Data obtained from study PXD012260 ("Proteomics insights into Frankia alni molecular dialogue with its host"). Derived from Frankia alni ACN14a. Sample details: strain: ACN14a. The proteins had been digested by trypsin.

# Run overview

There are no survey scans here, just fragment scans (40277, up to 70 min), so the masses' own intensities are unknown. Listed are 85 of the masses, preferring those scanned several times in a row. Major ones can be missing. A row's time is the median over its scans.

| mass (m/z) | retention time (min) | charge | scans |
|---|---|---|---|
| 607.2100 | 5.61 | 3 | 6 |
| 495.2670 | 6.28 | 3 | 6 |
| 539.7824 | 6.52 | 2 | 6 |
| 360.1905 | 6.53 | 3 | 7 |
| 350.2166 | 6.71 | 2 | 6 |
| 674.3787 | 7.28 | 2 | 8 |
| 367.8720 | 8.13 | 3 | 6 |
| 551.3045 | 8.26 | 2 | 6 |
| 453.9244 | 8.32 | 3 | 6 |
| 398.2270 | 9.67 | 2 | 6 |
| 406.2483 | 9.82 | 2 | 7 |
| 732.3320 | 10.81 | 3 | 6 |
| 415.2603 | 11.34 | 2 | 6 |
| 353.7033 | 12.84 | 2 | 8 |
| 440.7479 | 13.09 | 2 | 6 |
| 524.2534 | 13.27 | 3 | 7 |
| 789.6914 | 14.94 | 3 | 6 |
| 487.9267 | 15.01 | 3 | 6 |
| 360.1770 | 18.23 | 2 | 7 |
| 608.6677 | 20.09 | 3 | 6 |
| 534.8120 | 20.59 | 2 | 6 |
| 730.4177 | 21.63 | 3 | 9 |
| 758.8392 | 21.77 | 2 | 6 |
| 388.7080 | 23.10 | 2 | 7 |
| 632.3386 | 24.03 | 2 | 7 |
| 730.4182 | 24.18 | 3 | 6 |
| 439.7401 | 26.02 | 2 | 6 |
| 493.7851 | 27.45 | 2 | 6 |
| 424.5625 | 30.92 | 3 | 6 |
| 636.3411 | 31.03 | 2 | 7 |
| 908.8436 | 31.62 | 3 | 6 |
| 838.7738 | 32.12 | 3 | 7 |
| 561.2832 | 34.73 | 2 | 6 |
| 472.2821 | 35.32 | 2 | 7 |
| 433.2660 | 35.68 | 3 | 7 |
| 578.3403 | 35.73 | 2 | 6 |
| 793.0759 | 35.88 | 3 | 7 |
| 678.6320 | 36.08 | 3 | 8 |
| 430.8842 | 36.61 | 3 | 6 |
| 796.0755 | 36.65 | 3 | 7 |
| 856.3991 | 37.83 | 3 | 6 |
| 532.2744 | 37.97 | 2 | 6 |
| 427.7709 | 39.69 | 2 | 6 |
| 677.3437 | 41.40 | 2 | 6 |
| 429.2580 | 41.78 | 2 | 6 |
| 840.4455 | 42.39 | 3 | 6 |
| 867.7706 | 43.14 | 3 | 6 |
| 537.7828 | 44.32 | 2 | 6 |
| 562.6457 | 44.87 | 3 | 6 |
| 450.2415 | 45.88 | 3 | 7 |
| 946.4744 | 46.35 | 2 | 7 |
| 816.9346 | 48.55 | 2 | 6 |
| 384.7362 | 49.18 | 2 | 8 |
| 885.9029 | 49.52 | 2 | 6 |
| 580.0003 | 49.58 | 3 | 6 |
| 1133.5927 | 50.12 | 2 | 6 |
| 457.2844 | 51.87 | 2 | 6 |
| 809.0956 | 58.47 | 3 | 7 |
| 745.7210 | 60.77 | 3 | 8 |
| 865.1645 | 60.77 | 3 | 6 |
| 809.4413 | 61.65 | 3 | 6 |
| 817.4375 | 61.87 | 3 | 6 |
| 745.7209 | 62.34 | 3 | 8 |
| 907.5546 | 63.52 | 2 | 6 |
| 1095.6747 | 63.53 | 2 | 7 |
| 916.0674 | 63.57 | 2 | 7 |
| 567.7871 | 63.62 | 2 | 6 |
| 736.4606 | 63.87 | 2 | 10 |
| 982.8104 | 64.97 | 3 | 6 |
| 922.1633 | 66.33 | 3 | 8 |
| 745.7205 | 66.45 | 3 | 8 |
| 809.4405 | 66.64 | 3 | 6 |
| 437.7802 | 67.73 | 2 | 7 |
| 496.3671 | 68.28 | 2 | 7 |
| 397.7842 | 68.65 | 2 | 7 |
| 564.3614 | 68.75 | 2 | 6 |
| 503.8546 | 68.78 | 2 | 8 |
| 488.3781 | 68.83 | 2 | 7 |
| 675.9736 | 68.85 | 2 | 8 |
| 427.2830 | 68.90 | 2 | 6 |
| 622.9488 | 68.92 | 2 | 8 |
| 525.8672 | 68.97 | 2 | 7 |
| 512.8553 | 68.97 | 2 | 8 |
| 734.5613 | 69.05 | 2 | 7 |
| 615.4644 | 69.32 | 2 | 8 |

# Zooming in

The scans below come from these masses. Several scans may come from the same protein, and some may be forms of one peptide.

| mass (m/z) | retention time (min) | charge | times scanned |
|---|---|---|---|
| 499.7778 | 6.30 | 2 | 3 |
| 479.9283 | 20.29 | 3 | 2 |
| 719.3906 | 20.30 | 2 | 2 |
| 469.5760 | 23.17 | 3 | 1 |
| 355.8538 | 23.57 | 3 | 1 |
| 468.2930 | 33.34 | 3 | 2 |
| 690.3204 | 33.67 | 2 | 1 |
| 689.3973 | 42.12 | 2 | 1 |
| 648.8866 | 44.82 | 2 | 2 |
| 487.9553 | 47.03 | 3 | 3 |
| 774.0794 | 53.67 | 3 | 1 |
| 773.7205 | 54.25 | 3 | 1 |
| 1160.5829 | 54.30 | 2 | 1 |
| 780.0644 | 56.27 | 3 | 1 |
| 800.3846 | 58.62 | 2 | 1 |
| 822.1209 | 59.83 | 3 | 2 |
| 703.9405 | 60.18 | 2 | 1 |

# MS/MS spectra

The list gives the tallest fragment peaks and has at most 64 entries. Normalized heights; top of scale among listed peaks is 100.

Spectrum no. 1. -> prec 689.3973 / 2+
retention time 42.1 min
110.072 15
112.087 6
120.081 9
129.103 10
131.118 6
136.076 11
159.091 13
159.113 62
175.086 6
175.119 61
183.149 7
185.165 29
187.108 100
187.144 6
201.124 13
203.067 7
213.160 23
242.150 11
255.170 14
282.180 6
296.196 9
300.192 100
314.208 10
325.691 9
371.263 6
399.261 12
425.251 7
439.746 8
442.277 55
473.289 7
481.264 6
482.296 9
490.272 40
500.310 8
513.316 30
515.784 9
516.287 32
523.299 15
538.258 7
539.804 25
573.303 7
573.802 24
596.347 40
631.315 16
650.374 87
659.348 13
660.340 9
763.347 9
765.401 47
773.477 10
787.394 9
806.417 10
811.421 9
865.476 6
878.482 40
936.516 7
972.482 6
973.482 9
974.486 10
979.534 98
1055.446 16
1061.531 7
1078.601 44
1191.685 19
Candidates, best first:
1) SVLVTLDHAPGLR | 0.99
Source protein: 3-(3-hydroxy-phenyl)propionate hydroxylase, FAD/NAD(P)-binding (FRAAL2325, Q0RNB5)
Interpreted peaks: imm. H (110.07), imm. R-NH3 (112.09), a2 (159.11), y1 (175.12), internal VL-CO (185.17), b2 (187.11), internal VT (201.12), internal VL (213.16), b3-H2O (282.18), internal LVT-H2O (296.20), b3 (300.19), internal LVT (314.21), y6 2+ (325.69), a4 (371.26), b4 (399.26), y4-NH3 (425.25), y8 2+ (439.75), y4 (442.28), y9-H2O 2+ (481.26), b5-H2O (482.30), y9 2+ (490.27), b5 (500.31), y5 (513.32), y10 2+ (539.80), y11 2+ (596.35), y6 (650.37), y7 (765.40), b8 (865.48), y8 (878.48), b9 (936.52), y9 (979.53), y10 (1078.60), y11 (1191.69)

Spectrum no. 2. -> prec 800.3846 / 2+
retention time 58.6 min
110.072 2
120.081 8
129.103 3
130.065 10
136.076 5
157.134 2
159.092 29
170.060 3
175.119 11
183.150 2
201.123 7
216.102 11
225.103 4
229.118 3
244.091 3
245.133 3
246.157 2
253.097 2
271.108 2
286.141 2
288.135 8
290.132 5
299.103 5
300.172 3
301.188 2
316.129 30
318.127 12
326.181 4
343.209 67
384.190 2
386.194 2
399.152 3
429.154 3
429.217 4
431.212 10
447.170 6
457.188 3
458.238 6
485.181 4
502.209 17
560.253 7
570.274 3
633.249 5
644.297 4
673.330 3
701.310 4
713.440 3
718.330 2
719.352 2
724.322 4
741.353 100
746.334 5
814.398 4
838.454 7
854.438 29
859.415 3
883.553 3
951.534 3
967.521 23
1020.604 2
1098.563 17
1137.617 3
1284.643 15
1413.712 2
Candidates, best first:
1) WEWMLLPGEDPAR | 0.99
Source protein: 3-(3-hydroxy-phenyl)propionate hydroxylase, FAD/NAD(P)-binding (FRAAL2325, Q0RNB5)
Interpreted peaks: imm. W (159.09), y1 (175.12), internal ML (245.13), y2 (246.16), a2 (288.14), internal WM-CO (290.13), b2 (316.13), internal WM (318.13), y3-NH3 (326.18), y3 (343.21), internal PGED (399.15), internal WML (431.21), internal EWM (447.17), y4 (458.24), b3 (502.21), internal EWML (560.25), b4 (633.25), y6 (644.30), y7-NH3 (724.32), y7 (741.35), b5 (746.33), y8 (854.44), b6 (859.42), y9 (967.52), y10 (1098.56), y11 (1284.64)
Likely also present: ADGVALYASDDLAWLGGLAHEVR/3 at m/z 800.40, with b3 (244.09), y8 (838.45), y9 (951.53), y10 (1137.62)

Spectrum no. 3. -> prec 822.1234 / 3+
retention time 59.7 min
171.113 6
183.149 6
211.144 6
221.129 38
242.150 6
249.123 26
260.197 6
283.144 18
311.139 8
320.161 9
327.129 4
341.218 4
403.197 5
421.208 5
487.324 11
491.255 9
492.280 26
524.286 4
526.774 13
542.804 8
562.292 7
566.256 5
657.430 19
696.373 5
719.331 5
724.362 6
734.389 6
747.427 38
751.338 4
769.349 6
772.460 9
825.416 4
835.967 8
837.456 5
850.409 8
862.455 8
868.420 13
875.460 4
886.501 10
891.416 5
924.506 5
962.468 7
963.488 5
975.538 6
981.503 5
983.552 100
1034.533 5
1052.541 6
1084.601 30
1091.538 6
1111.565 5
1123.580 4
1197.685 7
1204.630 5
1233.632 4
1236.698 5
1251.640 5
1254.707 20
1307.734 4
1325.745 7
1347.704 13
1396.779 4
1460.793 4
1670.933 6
Candidates, best first:
1) YFAGLVAAPLLGSDLLDPAGHLRP isolated at M+1 | 0.90
Source protein: 3-(3-hydroxy-phenyl)propionate hydroxylase, FAD/NAD(P)-binding (FRAAL2325, Q0RNB5)
Interpreted peaks: a2 (283.14), b2 (311.14), y7 (747.43), y16 2+ (835.97), y8 (862.46), y9 (975.54), y13 (1347.70), y14 (1460.79), y16 (1670.93)

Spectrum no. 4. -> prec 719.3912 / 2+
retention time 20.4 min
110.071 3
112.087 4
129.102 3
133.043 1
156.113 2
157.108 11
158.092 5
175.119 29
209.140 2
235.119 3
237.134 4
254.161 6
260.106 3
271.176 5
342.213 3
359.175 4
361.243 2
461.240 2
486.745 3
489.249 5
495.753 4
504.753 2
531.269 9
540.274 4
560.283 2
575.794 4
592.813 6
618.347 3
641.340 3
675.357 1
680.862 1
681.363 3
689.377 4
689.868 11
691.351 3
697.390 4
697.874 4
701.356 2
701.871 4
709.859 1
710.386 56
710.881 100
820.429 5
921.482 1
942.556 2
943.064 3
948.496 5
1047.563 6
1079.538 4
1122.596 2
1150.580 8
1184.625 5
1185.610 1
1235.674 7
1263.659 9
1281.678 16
Candidates, best first:
1) RPHVQAMTSAALR | 0.99
Source protein: 3-(3-hydroxy-phenyl)propionate hydroxylase, FAD/NAD(P)-binding (FRAAL2325, Q0RNB5)
Interpreted peaks: imm. H (110.07), imm. R-NH3 (112.09), y1-H2O (157.11), y1-NH3 (158.09), y1 (175.12), internal PH (235.12), b2-NH3 (237.13), b2 (254.16), y2-NH3 (271.18), y3-NH3 (342.21), b8 2+ (461.24), b9-H2O 2+ (495.75), b9 2+ (504.75), b10-H2O 2+ (531.27), b10 2+ (540.27), b11 2+ (575.79), y11 2+ (592.81), b5 (618.35), y12 2+ (641.34), b6 (689.38), precursor-H2O 2+ (710.39), precursor-NH3 2+ (710.88), b7 (820.43), b8 (921.48), y9 (948.50), y10 (1047.56), b10 (1079.54), b11 (1150.58), y11 (1184.63), a12 (1235.67), b12 (1263.66), y12 (1281.68)

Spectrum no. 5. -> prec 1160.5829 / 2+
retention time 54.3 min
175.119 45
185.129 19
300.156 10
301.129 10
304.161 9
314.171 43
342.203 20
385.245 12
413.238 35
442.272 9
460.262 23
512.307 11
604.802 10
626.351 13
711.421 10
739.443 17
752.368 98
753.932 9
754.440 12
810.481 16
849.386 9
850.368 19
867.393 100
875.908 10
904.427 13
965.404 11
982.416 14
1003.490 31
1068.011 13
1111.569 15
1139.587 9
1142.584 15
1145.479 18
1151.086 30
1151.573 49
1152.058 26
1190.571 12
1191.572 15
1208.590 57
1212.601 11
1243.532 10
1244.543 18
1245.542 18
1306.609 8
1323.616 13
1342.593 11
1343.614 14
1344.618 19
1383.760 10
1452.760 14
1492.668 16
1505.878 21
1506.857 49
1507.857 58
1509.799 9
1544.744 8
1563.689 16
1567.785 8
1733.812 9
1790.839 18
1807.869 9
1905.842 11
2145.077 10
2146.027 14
Candidates, best first:
1) LAEVVGGLAGEDLLDDYERER isolated at M+1 | 0.99
Source protein: 3-(3-hydroxy-phenyl)propionate hydroxylase, FAD/NAD(P)-binding (FRAAL2325, Q0RNB5)
Interpreted peaks: y1 (175.12), b2 (185.13), internal AEV (300.16), y2 (304.16), b3 (314.17), internal DLL (342.20), a4 (385.25), b4 (413.24), y3 (460.26), b5 (512.31), b7 (626.35), b8 (739.44), y5 (752.37), b9 (810.48), y6-H2O (849.39), y6-NH3 (850.37), y6 (867.39), y15 2+ (875.91), y16 2+ (904.43), y7-NH3 (965.40), y7 (982.42), y18 2+ (1003.49), y19 2+ (1068.01), b12 (1111.57), precursor-H2O 2+ (1151.09), precursor-NH3 2+ (1151.57), y9-H2O (1190.57), y9-NH3 (1191.57), y9 (1208.59), y10 (1323.62), b15 (1452.76), y12-NH3 (1492.67), y13-NH3 (1563.69), b16 (1567.79), y15-NH3 (1733.81), y16-NH3 (1790.84), y16 (1807.87)

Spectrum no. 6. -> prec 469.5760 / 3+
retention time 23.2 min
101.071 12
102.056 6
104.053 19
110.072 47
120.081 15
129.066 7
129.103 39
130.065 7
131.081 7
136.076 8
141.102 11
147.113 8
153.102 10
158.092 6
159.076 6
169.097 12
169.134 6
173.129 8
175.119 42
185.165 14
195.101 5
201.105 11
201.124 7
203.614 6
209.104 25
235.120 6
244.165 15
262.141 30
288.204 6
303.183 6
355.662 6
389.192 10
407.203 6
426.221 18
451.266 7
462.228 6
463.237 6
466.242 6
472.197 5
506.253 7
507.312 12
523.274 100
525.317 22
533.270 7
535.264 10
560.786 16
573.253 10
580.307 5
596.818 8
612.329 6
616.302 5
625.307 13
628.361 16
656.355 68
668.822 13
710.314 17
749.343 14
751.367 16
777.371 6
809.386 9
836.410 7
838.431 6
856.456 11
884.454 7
Candidates, best first:
1) RPAVTMPMPGGHR | 0.90
Source protein: 3-(3-hydroxy-phenyl)propionate hydroxylase, FAD/NAD(P)-binding (FRAAL2325, Q0RNB5)
Interpreted peaks: imm. M (104.05), imm. H (110.07), internal PA-CO (141.10), y1-NH3 (158.09), internal PA (169.10), internal VT-CO (173.13), y1 (175.12), internal VT (201.12), y5 2+ (262.14), y4 (426.22), y5 (523.27), b5 (525.32), a6 (628.36), b6 (656.36), y7 (751.37), a8 (856.46), b8 (884.45)

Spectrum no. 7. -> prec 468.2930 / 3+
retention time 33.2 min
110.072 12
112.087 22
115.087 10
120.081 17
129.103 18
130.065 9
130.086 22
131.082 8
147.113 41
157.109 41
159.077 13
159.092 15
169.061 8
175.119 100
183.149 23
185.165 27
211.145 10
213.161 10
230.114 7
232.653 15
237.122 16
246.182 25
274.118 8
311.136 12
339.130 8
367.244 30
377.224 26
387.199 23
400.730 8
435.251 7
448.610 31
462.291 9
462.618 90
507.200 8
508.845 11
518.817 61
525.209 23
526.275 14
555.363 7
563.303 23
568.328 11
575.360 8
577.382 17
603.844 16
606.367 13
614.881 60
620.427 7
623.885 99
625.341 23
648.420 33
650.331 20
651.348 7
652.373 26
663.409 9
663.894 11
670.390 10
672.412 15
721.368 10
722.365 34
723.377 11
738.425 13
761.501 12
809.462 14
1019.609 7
Candidates, best first:
1) RPLPIALVRPDR | 0.99
Source protein: 3-(3-hydroxy-phenyl)propionate hydroxylase, FAD/NAD(P)-binding (FRAAL2325, Q0RNB5)
Interpreted peaks: imm. R-NH3 (112.09), y1-H2O (157.11), y1 (175.12), internal PL-CO (183.15), internal LV-CO (185.17), internal PL (211.15), internal LV (213.16), b4 2+ (232.65), b3 (367.24), y3 (387.20), precursor-H2O 3+ (462.29), precursor-NH3 3+ (462.62), b9 2+ (508.85), y9 2+ (518.82), y4-NH3 (526.28), y10 2+ (575.36), b5 (577.38), b11-NH3 2+ (606.37), b11 2+ (614.88), a6 (620.43), y11 2+ (623.89), y5-NH3 (625.34), b6 (648.42), y6-NH3 (738.43), b7 (761.50), y7-NH3 (809.46), y9-NH3 (1019.61)

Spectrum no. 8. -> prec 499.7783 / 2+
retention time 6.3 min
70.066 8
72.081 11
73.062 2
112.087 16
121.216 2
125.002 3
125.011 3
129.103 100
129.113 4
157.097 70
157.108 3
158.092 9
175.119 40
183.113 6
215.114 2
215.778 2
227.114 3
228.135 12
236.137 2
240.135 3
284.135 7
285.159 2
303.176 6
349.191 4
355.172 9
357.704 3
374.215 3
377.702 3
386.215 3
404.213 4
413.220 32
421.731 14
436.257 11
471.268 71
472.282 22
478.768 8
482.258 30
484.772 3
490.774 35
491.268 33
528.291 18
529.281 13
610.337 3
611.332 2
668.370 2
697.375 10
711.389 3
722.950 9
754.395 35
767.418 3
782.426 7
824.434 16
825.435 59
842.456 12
Candidates, best first:
1) GVAGSRPAAGR | 0.99
Source protein: 3-(3-hydroxy-phenyl)propionate hydroxylase, FAD/NAD(P)-binding (FRAAL2325, Q0RNB5)
Interpreted peaks: imm. P (70.07), imm. V (72.08), imm. R-NH3 (112.09), a2 (129.10), imm. R (129.11), b2 (157.10), y1-H2O (157.11), y1-NH3 (158.09), y1 (175.12), y2-NH3 (215.11), b3 (228.14), y5 2+ (236.14), internal PAA (240.14), b4 (285.16), y3 (303.18), y7-NH3 2+ (349.19), y7 2+ (357.70), y4 (374.22), y8-NH3 2+ (377.70), y8 2+ (386.22), b10-NH3 2+ (404.21), y9-NH3 2+ (413.22), y9 2+ (421.73), y5 (471.27), precursor-H2O 2+ (490.77), precursor-NH3 2+ (491.27), b6 (528.29), y6-NH3 (610.34), y7-NH3 (697.38), y8-NH3 (754.40), b9 (767.42), b10 (824.43), y9-NH3 (825.44), y9 (842.46)

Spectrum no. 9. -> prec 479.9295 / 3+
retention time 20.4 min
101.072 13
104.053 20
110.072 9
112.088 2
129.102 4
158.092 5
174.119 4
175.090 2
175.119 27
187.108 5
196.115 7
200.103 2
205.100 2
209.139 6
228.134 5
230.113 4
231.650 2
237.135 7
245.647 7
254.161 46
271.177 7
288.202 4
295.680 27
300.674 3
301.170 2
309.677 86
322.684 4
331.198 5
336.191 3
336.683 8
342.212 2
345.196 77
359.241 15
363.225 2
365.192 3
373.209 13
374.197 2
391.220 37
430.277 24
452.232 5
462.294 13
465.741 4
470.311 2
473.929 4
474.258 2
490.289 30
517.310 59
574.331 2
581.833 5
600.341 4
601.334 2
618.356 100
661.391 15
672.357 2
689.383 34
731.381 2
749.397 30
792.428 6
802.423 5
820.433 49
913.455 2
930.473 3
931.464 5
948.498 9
Same neutral mass as scan 4, in a different charge state and at about the same time. Recurring here: that scan's b2, b6, b7, y1 and y9.
Candidates, best first:
1) RPHVQAMTSAALR | 0.99
Source protein: 3-(3-hydroxy-phenyl)propionate hydroxylase, FAD/NAD(P)-binding (FRAAL2325, Q0RNB5)
Interpreted peaks: imm. Q (101.07), imm. M (104.05), imm. H (110.07), imm. R-NH3 (112.09), y1-NH3 (158.09), y1 (175.12), b3-H2O 2+ (187.11), b3 2+ (196.12), internal QA (200.10), internal VQ (228.13), internal SAA (230.11), b2-NH3 (237.14), b4 2+ (245.65), b2 (254.16), y2-NH3 (271.18), y2 (288.20), b5-H2O 2+ (300.67), b5 2+ (309.68), b6-H2O 2+ (336.19), b6-NH3 2+ (336.68), y3-NH3 (342.21), b6 2+ (345.20), y3 (359.24), a3 (363.23), internal HVQ (365.19), b3-H2O (373.21), b3-NH3 (374.20), b3 (391.22), y4 (430.28), b8-H2O 2+ (452.23), a4 (462.29), y9-H2O 2+ (465.74), precursor-H2O 3+ (473.93), precursor-NH3 3+ (474.26), b4 (490.29), y5 (517.31), b5-H2O (600.34), y6-NH3 (601.33), a6 (661.39), b6-NH3 (672.36), b6 (689.38), y7-H2O (731.38), y7 (749.40), a7 (792.43), b7 (820.43), y9-NH3 (931.46), y9 (948.50)

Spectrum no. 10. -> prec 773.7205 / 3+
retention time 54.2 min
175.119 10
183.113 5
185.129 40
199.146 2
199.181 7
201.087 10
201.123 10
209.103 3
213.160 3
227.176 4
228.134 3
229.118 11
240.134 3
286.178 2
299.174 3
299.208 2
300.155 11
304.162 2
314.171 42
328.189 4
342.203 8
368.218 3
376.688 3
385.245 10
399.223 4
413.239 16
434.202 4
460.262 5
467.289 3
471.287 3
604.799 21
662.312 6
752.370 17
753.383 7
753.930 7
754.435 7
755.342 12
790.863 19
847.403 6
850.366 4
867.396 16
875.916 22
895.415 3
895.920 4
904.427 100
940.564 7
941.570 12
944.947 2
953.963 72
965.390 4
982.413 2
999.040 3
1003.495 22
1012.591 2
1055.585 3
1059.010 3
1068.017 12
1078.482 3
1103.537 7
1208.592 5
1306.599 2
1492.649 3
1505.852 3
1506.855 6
Candidates, best first:
1) LAEVVGGLAGEDLLDDYERER | 0.99
Source protein: 3-(3-hydroxy-phenyl)propionate hydroxylase, FAD/NAD(P)-binding (FRAAL2325, Q0RNB5)
Interpreted peaks: y1 (175.12), b2 (185.13), internal VV (199.15), internal LL-CO (199.18), internal AE (201.09), internal EV-CO (201.12), internal LL (227.18), internal GGL (228.13), internal EV (229.12), a3 (286.18), internal GGLA (299.17), internal AEV (300.16), y2 (304.16), b3 (314.17), internal EVV (328.19), internal DLL (342.20), y5 2+ (376.69), a4 (385.25), internal AEVV (399.22), b4 (413.24), y6 2+ (434.20), y3 (460.26), y9 2+ (604.80), y10 2+ (662.31), y5 (752.37), y12 2+ (755.34), y13 2+ (790.86), y14 2+ (847.40), y6-NH3 (850.37), y6 (867.40), y15 2+ (875.92), y16-H2O 2+ (895.42), y16-NH3 2+ (895.92), y16 2+ (904.43), y17-H2O 2+ (944.95), y17 2+ (953.96), y7-NH3 (965.39), y18 2+ (1003.50), y19-H2O 2+ (1059.01), y19 2+ (1068.02), y8-NH3 (1078.48), y20 2+ (1103.54), y9 (1208.59), y10-NH3 (1306.60), y12-NH3 (1492.65)

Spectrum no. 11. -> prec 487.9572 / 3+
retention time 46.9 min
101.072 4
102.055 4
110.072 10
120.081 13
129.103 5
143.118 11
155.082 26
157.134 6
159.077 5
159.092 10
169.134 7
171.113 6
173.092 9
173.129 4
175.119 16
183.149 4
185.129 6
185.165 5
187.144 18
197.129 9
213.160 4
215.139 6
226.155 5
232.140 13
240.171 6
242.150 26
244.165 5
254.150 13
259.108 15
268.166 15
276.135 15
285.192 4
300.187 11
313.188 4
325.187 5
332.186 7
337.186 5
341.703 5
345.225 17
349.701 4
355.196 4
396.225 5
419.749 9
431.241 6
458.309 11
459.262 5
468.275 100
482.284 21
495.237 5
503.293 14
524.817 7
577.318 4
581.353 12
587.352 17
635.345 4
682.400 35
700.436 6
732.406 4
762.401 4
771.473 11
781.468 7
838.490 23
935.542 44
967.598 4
Candidates, best first:
1) AGIATLPGVTVHLGR | 0.99
Source protein: 3-(3-hydroxy-phenyl)propionate hydroxylase, FAD/NAD(P)-binding (FRAAL2325, Q0RNB5)
Interpreted peaks: a2 (101.07), imm. H (110.07), internal GI-CO (143.12), internal PG (155.08), internal IA-CO (157.13), internal GI (171.11), internal AT (173.09), y1 (175.12), internal IA (185.13), internal TL-CO (187.14), internal TL-H2O (197.13), internal TL (215.14), y2 (232.14), b3 (242.15), internal PGV (254.15), internal LPG (268.17), a4 (285.19), b4 (313.19), y6 2+ (341.70), y3 (345.23), internal PGVT (355.20), b5-H2O (396.23), y8 2+ (419.75), y9 2+ (468.28), y4 (482.28), y10 2+ (524.82), y5 (581.35), y6 (682.40), y7 (781.47), y8 (838.49), y9 (935.54)

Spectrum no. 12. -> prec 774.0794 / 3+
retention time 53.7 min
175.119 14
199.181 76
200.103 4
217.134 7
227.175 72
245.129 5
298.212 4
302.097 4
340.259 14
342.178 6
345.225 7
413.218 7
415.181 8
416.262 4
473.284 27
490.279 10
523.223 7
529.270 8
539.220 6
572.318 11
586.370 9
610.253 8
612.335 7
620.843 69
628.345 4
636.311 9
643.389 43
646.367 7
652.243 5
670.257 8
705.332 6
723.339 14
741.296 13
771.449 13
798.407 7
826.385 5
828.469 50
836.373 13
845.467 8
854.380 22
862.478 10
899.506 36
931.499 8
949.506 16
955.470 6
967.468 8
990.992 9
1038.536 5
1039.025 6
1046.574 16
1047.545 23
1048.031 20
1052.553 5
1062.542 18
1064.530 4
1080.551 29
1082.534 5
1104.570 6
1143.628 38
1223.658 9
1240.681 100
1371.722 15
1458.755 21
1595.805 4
Candidates, best first:
1) ILLAGDAAHSMPPFAGQGLGAGLR | 0.99
Source protein: 3-(3-hydroxy-phenyl)propionate hydroxylase, FAD/NAD(P)-binding (FRAAL2325, Q0RNB5)
Interpreted peaks: y1 (175.12), a2 (199.18), internal PF-CO (217.13), b2 (227.18), internal PF (245.13), internal LLA (298.21), b3 (340.26), y3 (345.23), internal PPFA (413.22), y4 (416.26), y5 (473.28), y12 2+ (572.32), y6 (586.37), y13-NH3 2+ (612.34), y13 2+ (620.84), y7 (643.39), y8 (771.45), y16 2+ (798.41), y9 (828.47), b9 (862.48), y10 (899.51), b10-H2O (931.50), b10 (949.51), y20 2+ (955.47), y21 2+ (990.99), y22-H2O 2+ (1038.54), y22-NH3 2+ (1039.03), y11 (1046.57), a11 (1052.55), b11-H2O (1062.54), b11 (1080.55), y12 (1143.63), y13-NH3 (1223.66), y13 (1240.68), y14 (1371.72), y15 (1458.76), y16 (1595.81)

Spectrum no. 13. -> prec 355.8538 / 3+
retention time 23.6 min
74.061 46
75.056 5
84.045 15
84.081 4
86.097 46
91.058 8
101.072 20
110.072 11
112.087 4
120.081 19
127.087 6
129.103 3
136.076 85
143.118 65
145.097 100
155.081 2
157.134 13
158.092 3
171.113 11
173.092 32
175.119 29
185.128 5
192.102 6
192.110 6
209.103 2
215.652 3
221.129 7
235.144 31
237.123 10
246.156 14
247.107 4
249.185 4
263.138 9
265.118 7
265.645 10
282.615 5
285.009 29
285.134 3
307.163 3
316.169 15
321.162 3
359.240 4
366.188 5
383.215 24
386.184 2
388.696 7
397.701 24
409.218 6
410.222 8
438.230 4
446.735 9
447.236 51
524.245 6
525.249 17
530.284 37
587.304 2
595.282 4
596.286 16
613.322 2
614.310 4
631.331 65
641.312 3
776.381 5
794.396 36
Candidates, best first:
1) TAVYTFHAR | 0.99
Source protein: 3-(3-hydroxy-phenyl)propionate hydroxylase, FAD/NAD(P)-binding (FRAAL2325, Q0RNB5)
Interpreted peaks: a1 (74.06), imm. H (110.07), imm. R-NH3 (112.09), imm. F (120.08), imm. Y (136.08), internal AV-CO (143.12), a2 (145.10), b2-H2O (155.08), y1-NH3 (158.09), internal AV (171.11), b2 (173.09), y1 (175.12), y3 2+ (192.11), internal HA (209.10), internal VY-CO (235.14), internal YT-CO (237.12), y2 (246.16), internal YT-H2O (247.11), internal VY (263.14), internal YT (265.12), y4 2+ (265.65), internal FH (285.13), y5-H2O 2+ (307.16), y5 2+ (316.17), y3-NH3 (366.19), y3 (383.22), internal TFH (386.18), y6-H2O 2+ (388.70), y6 2+ (397.70), y7-H2O 2+ (438.23), y7 2+ (447.24), y4 (530.28), y5-H2O (613.32), y5-NH3 (614.31), y5 (631.33), y6-H2O (776.38), y6 (794.40)

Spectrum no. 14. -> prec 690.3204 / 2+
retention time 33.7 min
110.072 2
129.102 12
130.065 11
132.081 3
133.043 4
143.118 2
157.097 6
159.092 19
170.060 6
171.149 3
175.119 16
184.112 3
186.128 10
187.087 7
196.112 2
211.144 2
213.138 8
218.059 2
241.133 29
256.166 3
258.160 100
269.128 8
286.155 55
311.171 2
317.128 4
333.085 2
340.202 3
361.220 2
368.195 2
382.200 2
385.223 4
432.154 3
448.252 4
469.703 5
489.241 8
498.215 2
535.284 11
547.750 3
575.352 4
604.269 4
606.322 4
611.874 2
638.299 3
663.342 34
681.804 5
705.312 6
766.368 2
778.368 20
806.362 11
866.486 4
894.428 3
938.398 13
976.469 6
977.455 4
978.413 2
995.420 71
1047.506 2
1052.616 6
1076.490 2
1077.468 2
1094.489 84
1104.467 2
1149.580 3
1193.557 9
Candidates, best first:
1) WVVGC[Carbamidomethyl]DGASSSVR | 0.99
Source protein: 3-(3-hydroxy-phenyl)propionate hydroxylase, FAD/NAD(P)-binding (FRAAL2325, Q0RNB5)
Interpreted peaks: imm. C(cam) (133.04), imm. W (159.09), y1 (175.12), internal GC[Carbamidomethyl] (218.06), a2 (258.16), b2 (286.16), internal VGC[Carbamidomethyl] (317.13), internal GC[Carbamidomethyl]D (333.09), y3 (361.22), b3 (385.22), internal VGC[Carbamidomethyl]D (432.15), y4 (448.25), y9 2+ (469.70), y10 2+ (498.22), y5 (535.28), y11 2+ (547.75), y6 (606.32), y7 (663.34), precursor-NH3 2+ (681.80), y8 (778.37), y9 (938.40), y10 (995.42), y11-NH3 (1077.47), y11 (1094.49), y12 (1193.56)
Likely also present: GVVPFHGAQQAGITTDAQDR/3 at m/z 690.01, with b2 (157.10), b3 (256.17), y4 (489.24), y5 (604.27), y6 (705.31), y7 (806.36), y9 (976.47), y10 (1047.51), b12 (1149.58)

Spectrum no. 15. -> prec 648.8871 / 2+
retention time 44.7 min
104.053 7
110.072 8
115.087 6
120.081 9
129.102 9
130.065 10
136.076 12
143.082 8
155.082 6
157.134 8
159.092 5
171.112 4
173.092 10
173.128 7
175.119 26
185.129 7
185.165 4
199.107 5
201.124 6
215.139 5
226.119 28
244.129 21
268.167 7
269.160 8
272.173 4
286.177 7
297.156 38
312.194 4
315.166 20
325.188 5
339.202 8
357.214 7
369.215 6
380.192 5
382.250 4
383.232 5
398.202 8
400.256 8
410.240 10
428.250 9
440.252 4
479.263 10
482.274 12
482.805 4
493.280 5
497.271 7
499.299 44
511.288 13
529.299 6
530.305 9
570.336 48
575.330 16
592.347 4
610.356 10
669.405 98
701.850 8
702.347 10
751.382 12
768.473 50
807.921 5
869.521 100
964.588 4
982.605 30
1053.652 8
Candidates, best first:
1) AATALTVVAPGGLR | 0.99
Source protein: 3-(3-hydroxy-phenyl)propionate hydroxylase, FAD/NAD(P)-binding (FRAAL2325, Q0RNB5)
Interpreted peaks: a2 (115.09), b2 (143.08), internal PG (155.08), internal AL-CO (157.13), internal VA (171.11), internal AT (173.09), internal TV-CO (173.13), y1 (175.12), internal AL (185.13), internal TV (201.12), internal LT (215.14), b3-H2O (226.12), b3 (244.13), internal VAP (268.17), internal TAL (286.18), b4-H2O (297.16), b4 (315.17), internal VAPG (325.19), internal ATAL (357.21), a5 (400.26), b5-H2O (410.24), b5 (428.25), y5-NH3 (482.27), y10-H2O 2+ (482.81), y5 (499.30), b6-H2O (511.29), b6 (529.30), y6 (570.34), b7-H2O (610.36), y7 (669.41), y8 (768.47), y9 (869.52), y10-H2O (964.59), y10 (982.61)

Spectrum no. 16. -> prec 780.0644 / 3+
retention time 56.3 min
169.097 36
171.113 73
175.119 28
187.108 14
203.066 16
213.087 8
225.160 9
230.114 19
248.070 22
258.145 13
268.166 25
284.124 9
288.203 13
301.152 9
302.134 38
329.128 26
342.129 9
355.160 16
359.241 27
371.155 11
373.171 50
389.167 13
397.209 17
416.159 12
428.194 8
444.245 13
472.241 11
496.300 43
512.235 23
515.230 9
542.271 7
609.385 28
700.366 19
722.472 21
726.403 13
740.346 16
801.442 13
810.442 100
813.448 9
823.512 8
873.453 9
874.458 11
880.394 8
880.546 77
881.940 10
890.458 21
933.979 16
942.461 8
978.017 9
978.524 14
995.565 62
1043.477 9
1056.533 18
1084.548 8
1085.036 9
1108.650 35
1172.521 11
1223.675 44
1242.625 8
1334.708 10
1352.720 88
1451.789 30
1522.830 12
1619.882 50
Candidates, best first:
1) AVSDVSC[Carbamidomethyl]PAVEDLDGTLLHALR | 0.99
Source protein: 3-(3-hydroxy-phenyl)propionate hydroxylase, FAD/NAD(P)-binding (FRAAL2325, Q0RNB5)
Interpreted peaks: internal PA (169.10), b2 (171.11), y1 (175.12), internal VS (187.11), internal SD (203.07), internal SC[Carbamidomethyl] (248.07), b3 (258.15), internal PAV (268.17), internal VSD-H2O (284.12), y2 (288.20), internal VSD (302.13), internal C[Carbamidomethyl]PA (329.13), b4-H2O (355.16), y3 (359.24), b4 (373.17), internal SDVS (389.17), internal PAVE (397.21), internal SC[Carbamidomethyl]PA (416.16), internal C[Carbamidomethyl]PAV (428.19), a5 (444.25), b5 (472.24), y4 (496.30), internal PAVED (512.24), y5 (609.39), y6 (722.47), y13 2+ (726.40), y15-H2O 2+ (801.44), y15 2+ (810.44), y7 (823.51), y8 (880.55), y16-NH3 2+ (881.94), y16 2+ (890.46), y17 2+ (933.98), y9 (995.57), y20 2+ (1084.55), y10 (1108.65), y11 (1223.68), y12-H2O (1334.71), y12 (1352.72), y13 (1451.79), y14 (1522.83), y15 (1619.88)

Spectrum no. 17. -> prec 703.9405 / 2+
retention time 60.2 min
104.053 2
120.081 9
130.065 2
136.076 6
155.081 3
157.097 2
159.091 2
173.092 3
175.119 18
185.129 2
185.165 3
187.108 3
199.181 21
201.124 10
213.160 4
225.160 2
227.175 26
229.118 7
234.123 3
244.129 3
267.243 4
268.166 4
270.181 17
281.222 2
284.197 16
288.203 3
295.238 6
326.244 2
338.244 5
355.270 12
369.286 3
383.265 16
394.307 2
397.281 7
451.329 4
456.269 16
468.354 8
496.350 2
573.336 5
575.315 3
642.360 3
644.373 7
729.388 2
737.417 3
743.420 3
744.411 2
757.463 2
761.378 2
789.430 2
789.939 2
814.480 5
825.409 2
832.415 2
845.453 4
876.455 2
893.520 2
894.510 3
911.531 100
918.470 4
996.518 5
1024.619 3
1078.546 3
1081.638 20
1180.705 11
Candidates, best first:
1) LLVGLPGLAGLLDR | 0.99
Source protein: 3-(3-hydroxy-phenyl)propionate hydroxylase, FAD/NAD(P)-binding (FRAAL2325, Q0RNB5)
Interpreted peaks: internal PG (155.08), internal VG (157.10), y1 (175.12), internal LA (185.13), internal LV-CO (185.17), a2 (199.18), internal LD-CO (201.12), internal LV (213.16), b2 (227.18), internal LD (229.12), internal GLP (268.17), internal LVG (270.18), internal GLL (284.20), b3 (326.24), a4 (355.27), b4 (383.27), y9 2+ (456.27), a5 (468.35), b5 (496.35), y5 (573.34), y6 (644.37), y7 (757.46), y8 (814.48), y9-H2O (893.52), y9-NH3 (894.51), y9 (911.53), y10 (1024.62), y11 (1081.64), y12 (1180.71)

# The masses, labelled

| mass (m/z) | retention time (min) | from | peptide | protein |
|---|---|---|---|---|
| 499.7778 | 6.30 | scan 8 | GVAGSRPAAGR | 3-(3-hydroxy-phenyl)propionate hydroxylase, FAD/NAD(P)-binding (Q0RNB5) |
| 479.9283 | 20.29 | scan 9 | RPHVQAMTSAALR | 3-(3-hydroxy-phenyl)propionate hydroxylase, FAD/NAD(P)-binding (Q0RNB5) |
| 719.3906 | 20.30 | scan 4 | RPHVQAMTSAALR | 3-(3-hydroxy-phenyl)propionate hydroxylase, FAD/NAD(P)-binding (Q0RNB5) |
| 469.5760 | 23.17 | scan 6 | RPAVTMPMPGGHR | 3-(3-hydroxy-phenyl)propionate hydroxylase, FAD/NAD(P)-binding (Q0RNB5) |
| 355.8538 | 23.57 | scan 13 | TAVYTFHAR | 3-(3-hydroxy-phenyl)propionate hydroxylase, FAD/NAD(P)-binding (Q0RNB5) |
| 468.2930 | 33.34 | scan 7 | RPLPIALVRPDR | 3-(3-hydroxy-phenyl)propionate hydroxylase, FAD/NAD(P)-binding (Q0RNB5) |
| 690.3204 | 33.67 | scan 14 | WVVGC[Carbamidomethyl]DGASSSVR | 3-(3-hydroxy-phenyl)propionate hydroxylase, FAD/NAD(P)-binding (Q0RNB5) |
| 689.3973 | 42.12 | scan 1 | SVLVTLDHAPGLR | 3-(3-hydroxy-phenyl)propionate hydroxylase, FAD/NAD(P)-binding (Q0RNB5) |
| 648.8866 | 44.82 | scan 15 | AATALTVVAPGGLR | 3-(3-hydroxy-phenyl)propionate hydroxylase, FAD/NAD(P)-binding (Q0RNB5) |
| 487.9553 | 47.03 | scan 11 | AGIATLPGVTVHLGR | 3-(3-hydroxy-phenyl)propionate hydroxylase, FAD/NAD(P)-binding (Q0RNB5) |
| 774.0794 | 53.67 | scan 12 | ILLAGDAAHSMPPFAGQGLGAGLR | 3-(3-hydroxy-phenyl)propionate hydroxylase, FAD/NAD(P)-binding (Q0RNB5) |
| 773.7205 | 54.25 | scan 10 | LAEVVGGLAGEDLLDDYERER | 3-(3-hydroxy-phenyl)propionate hydroxylase, FAD/NAD(P)-binding (Q0RNB5) |
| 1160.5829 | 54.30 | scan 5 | LAEVVGGLAGEDLLDDYERER isolated at M+1 | 3-(3-hydroxy-phenyl)propionate hydroxylase, FAD/NAD(P)-binding (Q0RNB5) |
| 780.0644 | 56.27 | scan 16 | AVSDVSC[Carbamidomethyl]PAVEDLDGTLLHALR | 3-(3-hydroxy-phenyl)propionate hydroxylase, FAD/NAD(P)-binding (Q0RNB5) |
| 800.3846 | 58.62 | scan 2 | WEWMLLPGEDPAR | 3-(3-hydroxy-phenyl)propionate hydroxylase, FAD/NAD(P)-binding (Q0RNB5) |
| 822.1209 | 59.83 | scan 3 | YFAGLVAAPLLGSDLLDPAGHLRP isolated at M+1 | 3-(3-hydroxy-phenyl)propionate hydroxylase, FAD/NAD(P)-binding (Q0RNB5) |
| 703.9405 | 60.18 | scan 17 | LLVGLPGLAGLLDR | 3-(3-hydroxy-phenyl)propionate hydroxylase, FAD/NAD(P)-binding (Q0RNB5) |

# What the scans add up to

- Scans 1, 2, 3, 4, 5, 6, 7, 8, 9, 10, 11, 12, 13, 14, 15, 16 and 17: 15 peptides of 3-(3-hydroxy-phenyl)propionate hydroxylase, FAD/NAD(P)-binding (FRAAL2325, Q0RNB5). These scans cover residues 76-89, 135-149, 199-211, 252-277, 302-310, 320-343, 352-385, 403-415, 432-442, 492-527 and 530-565 of its 565 residues.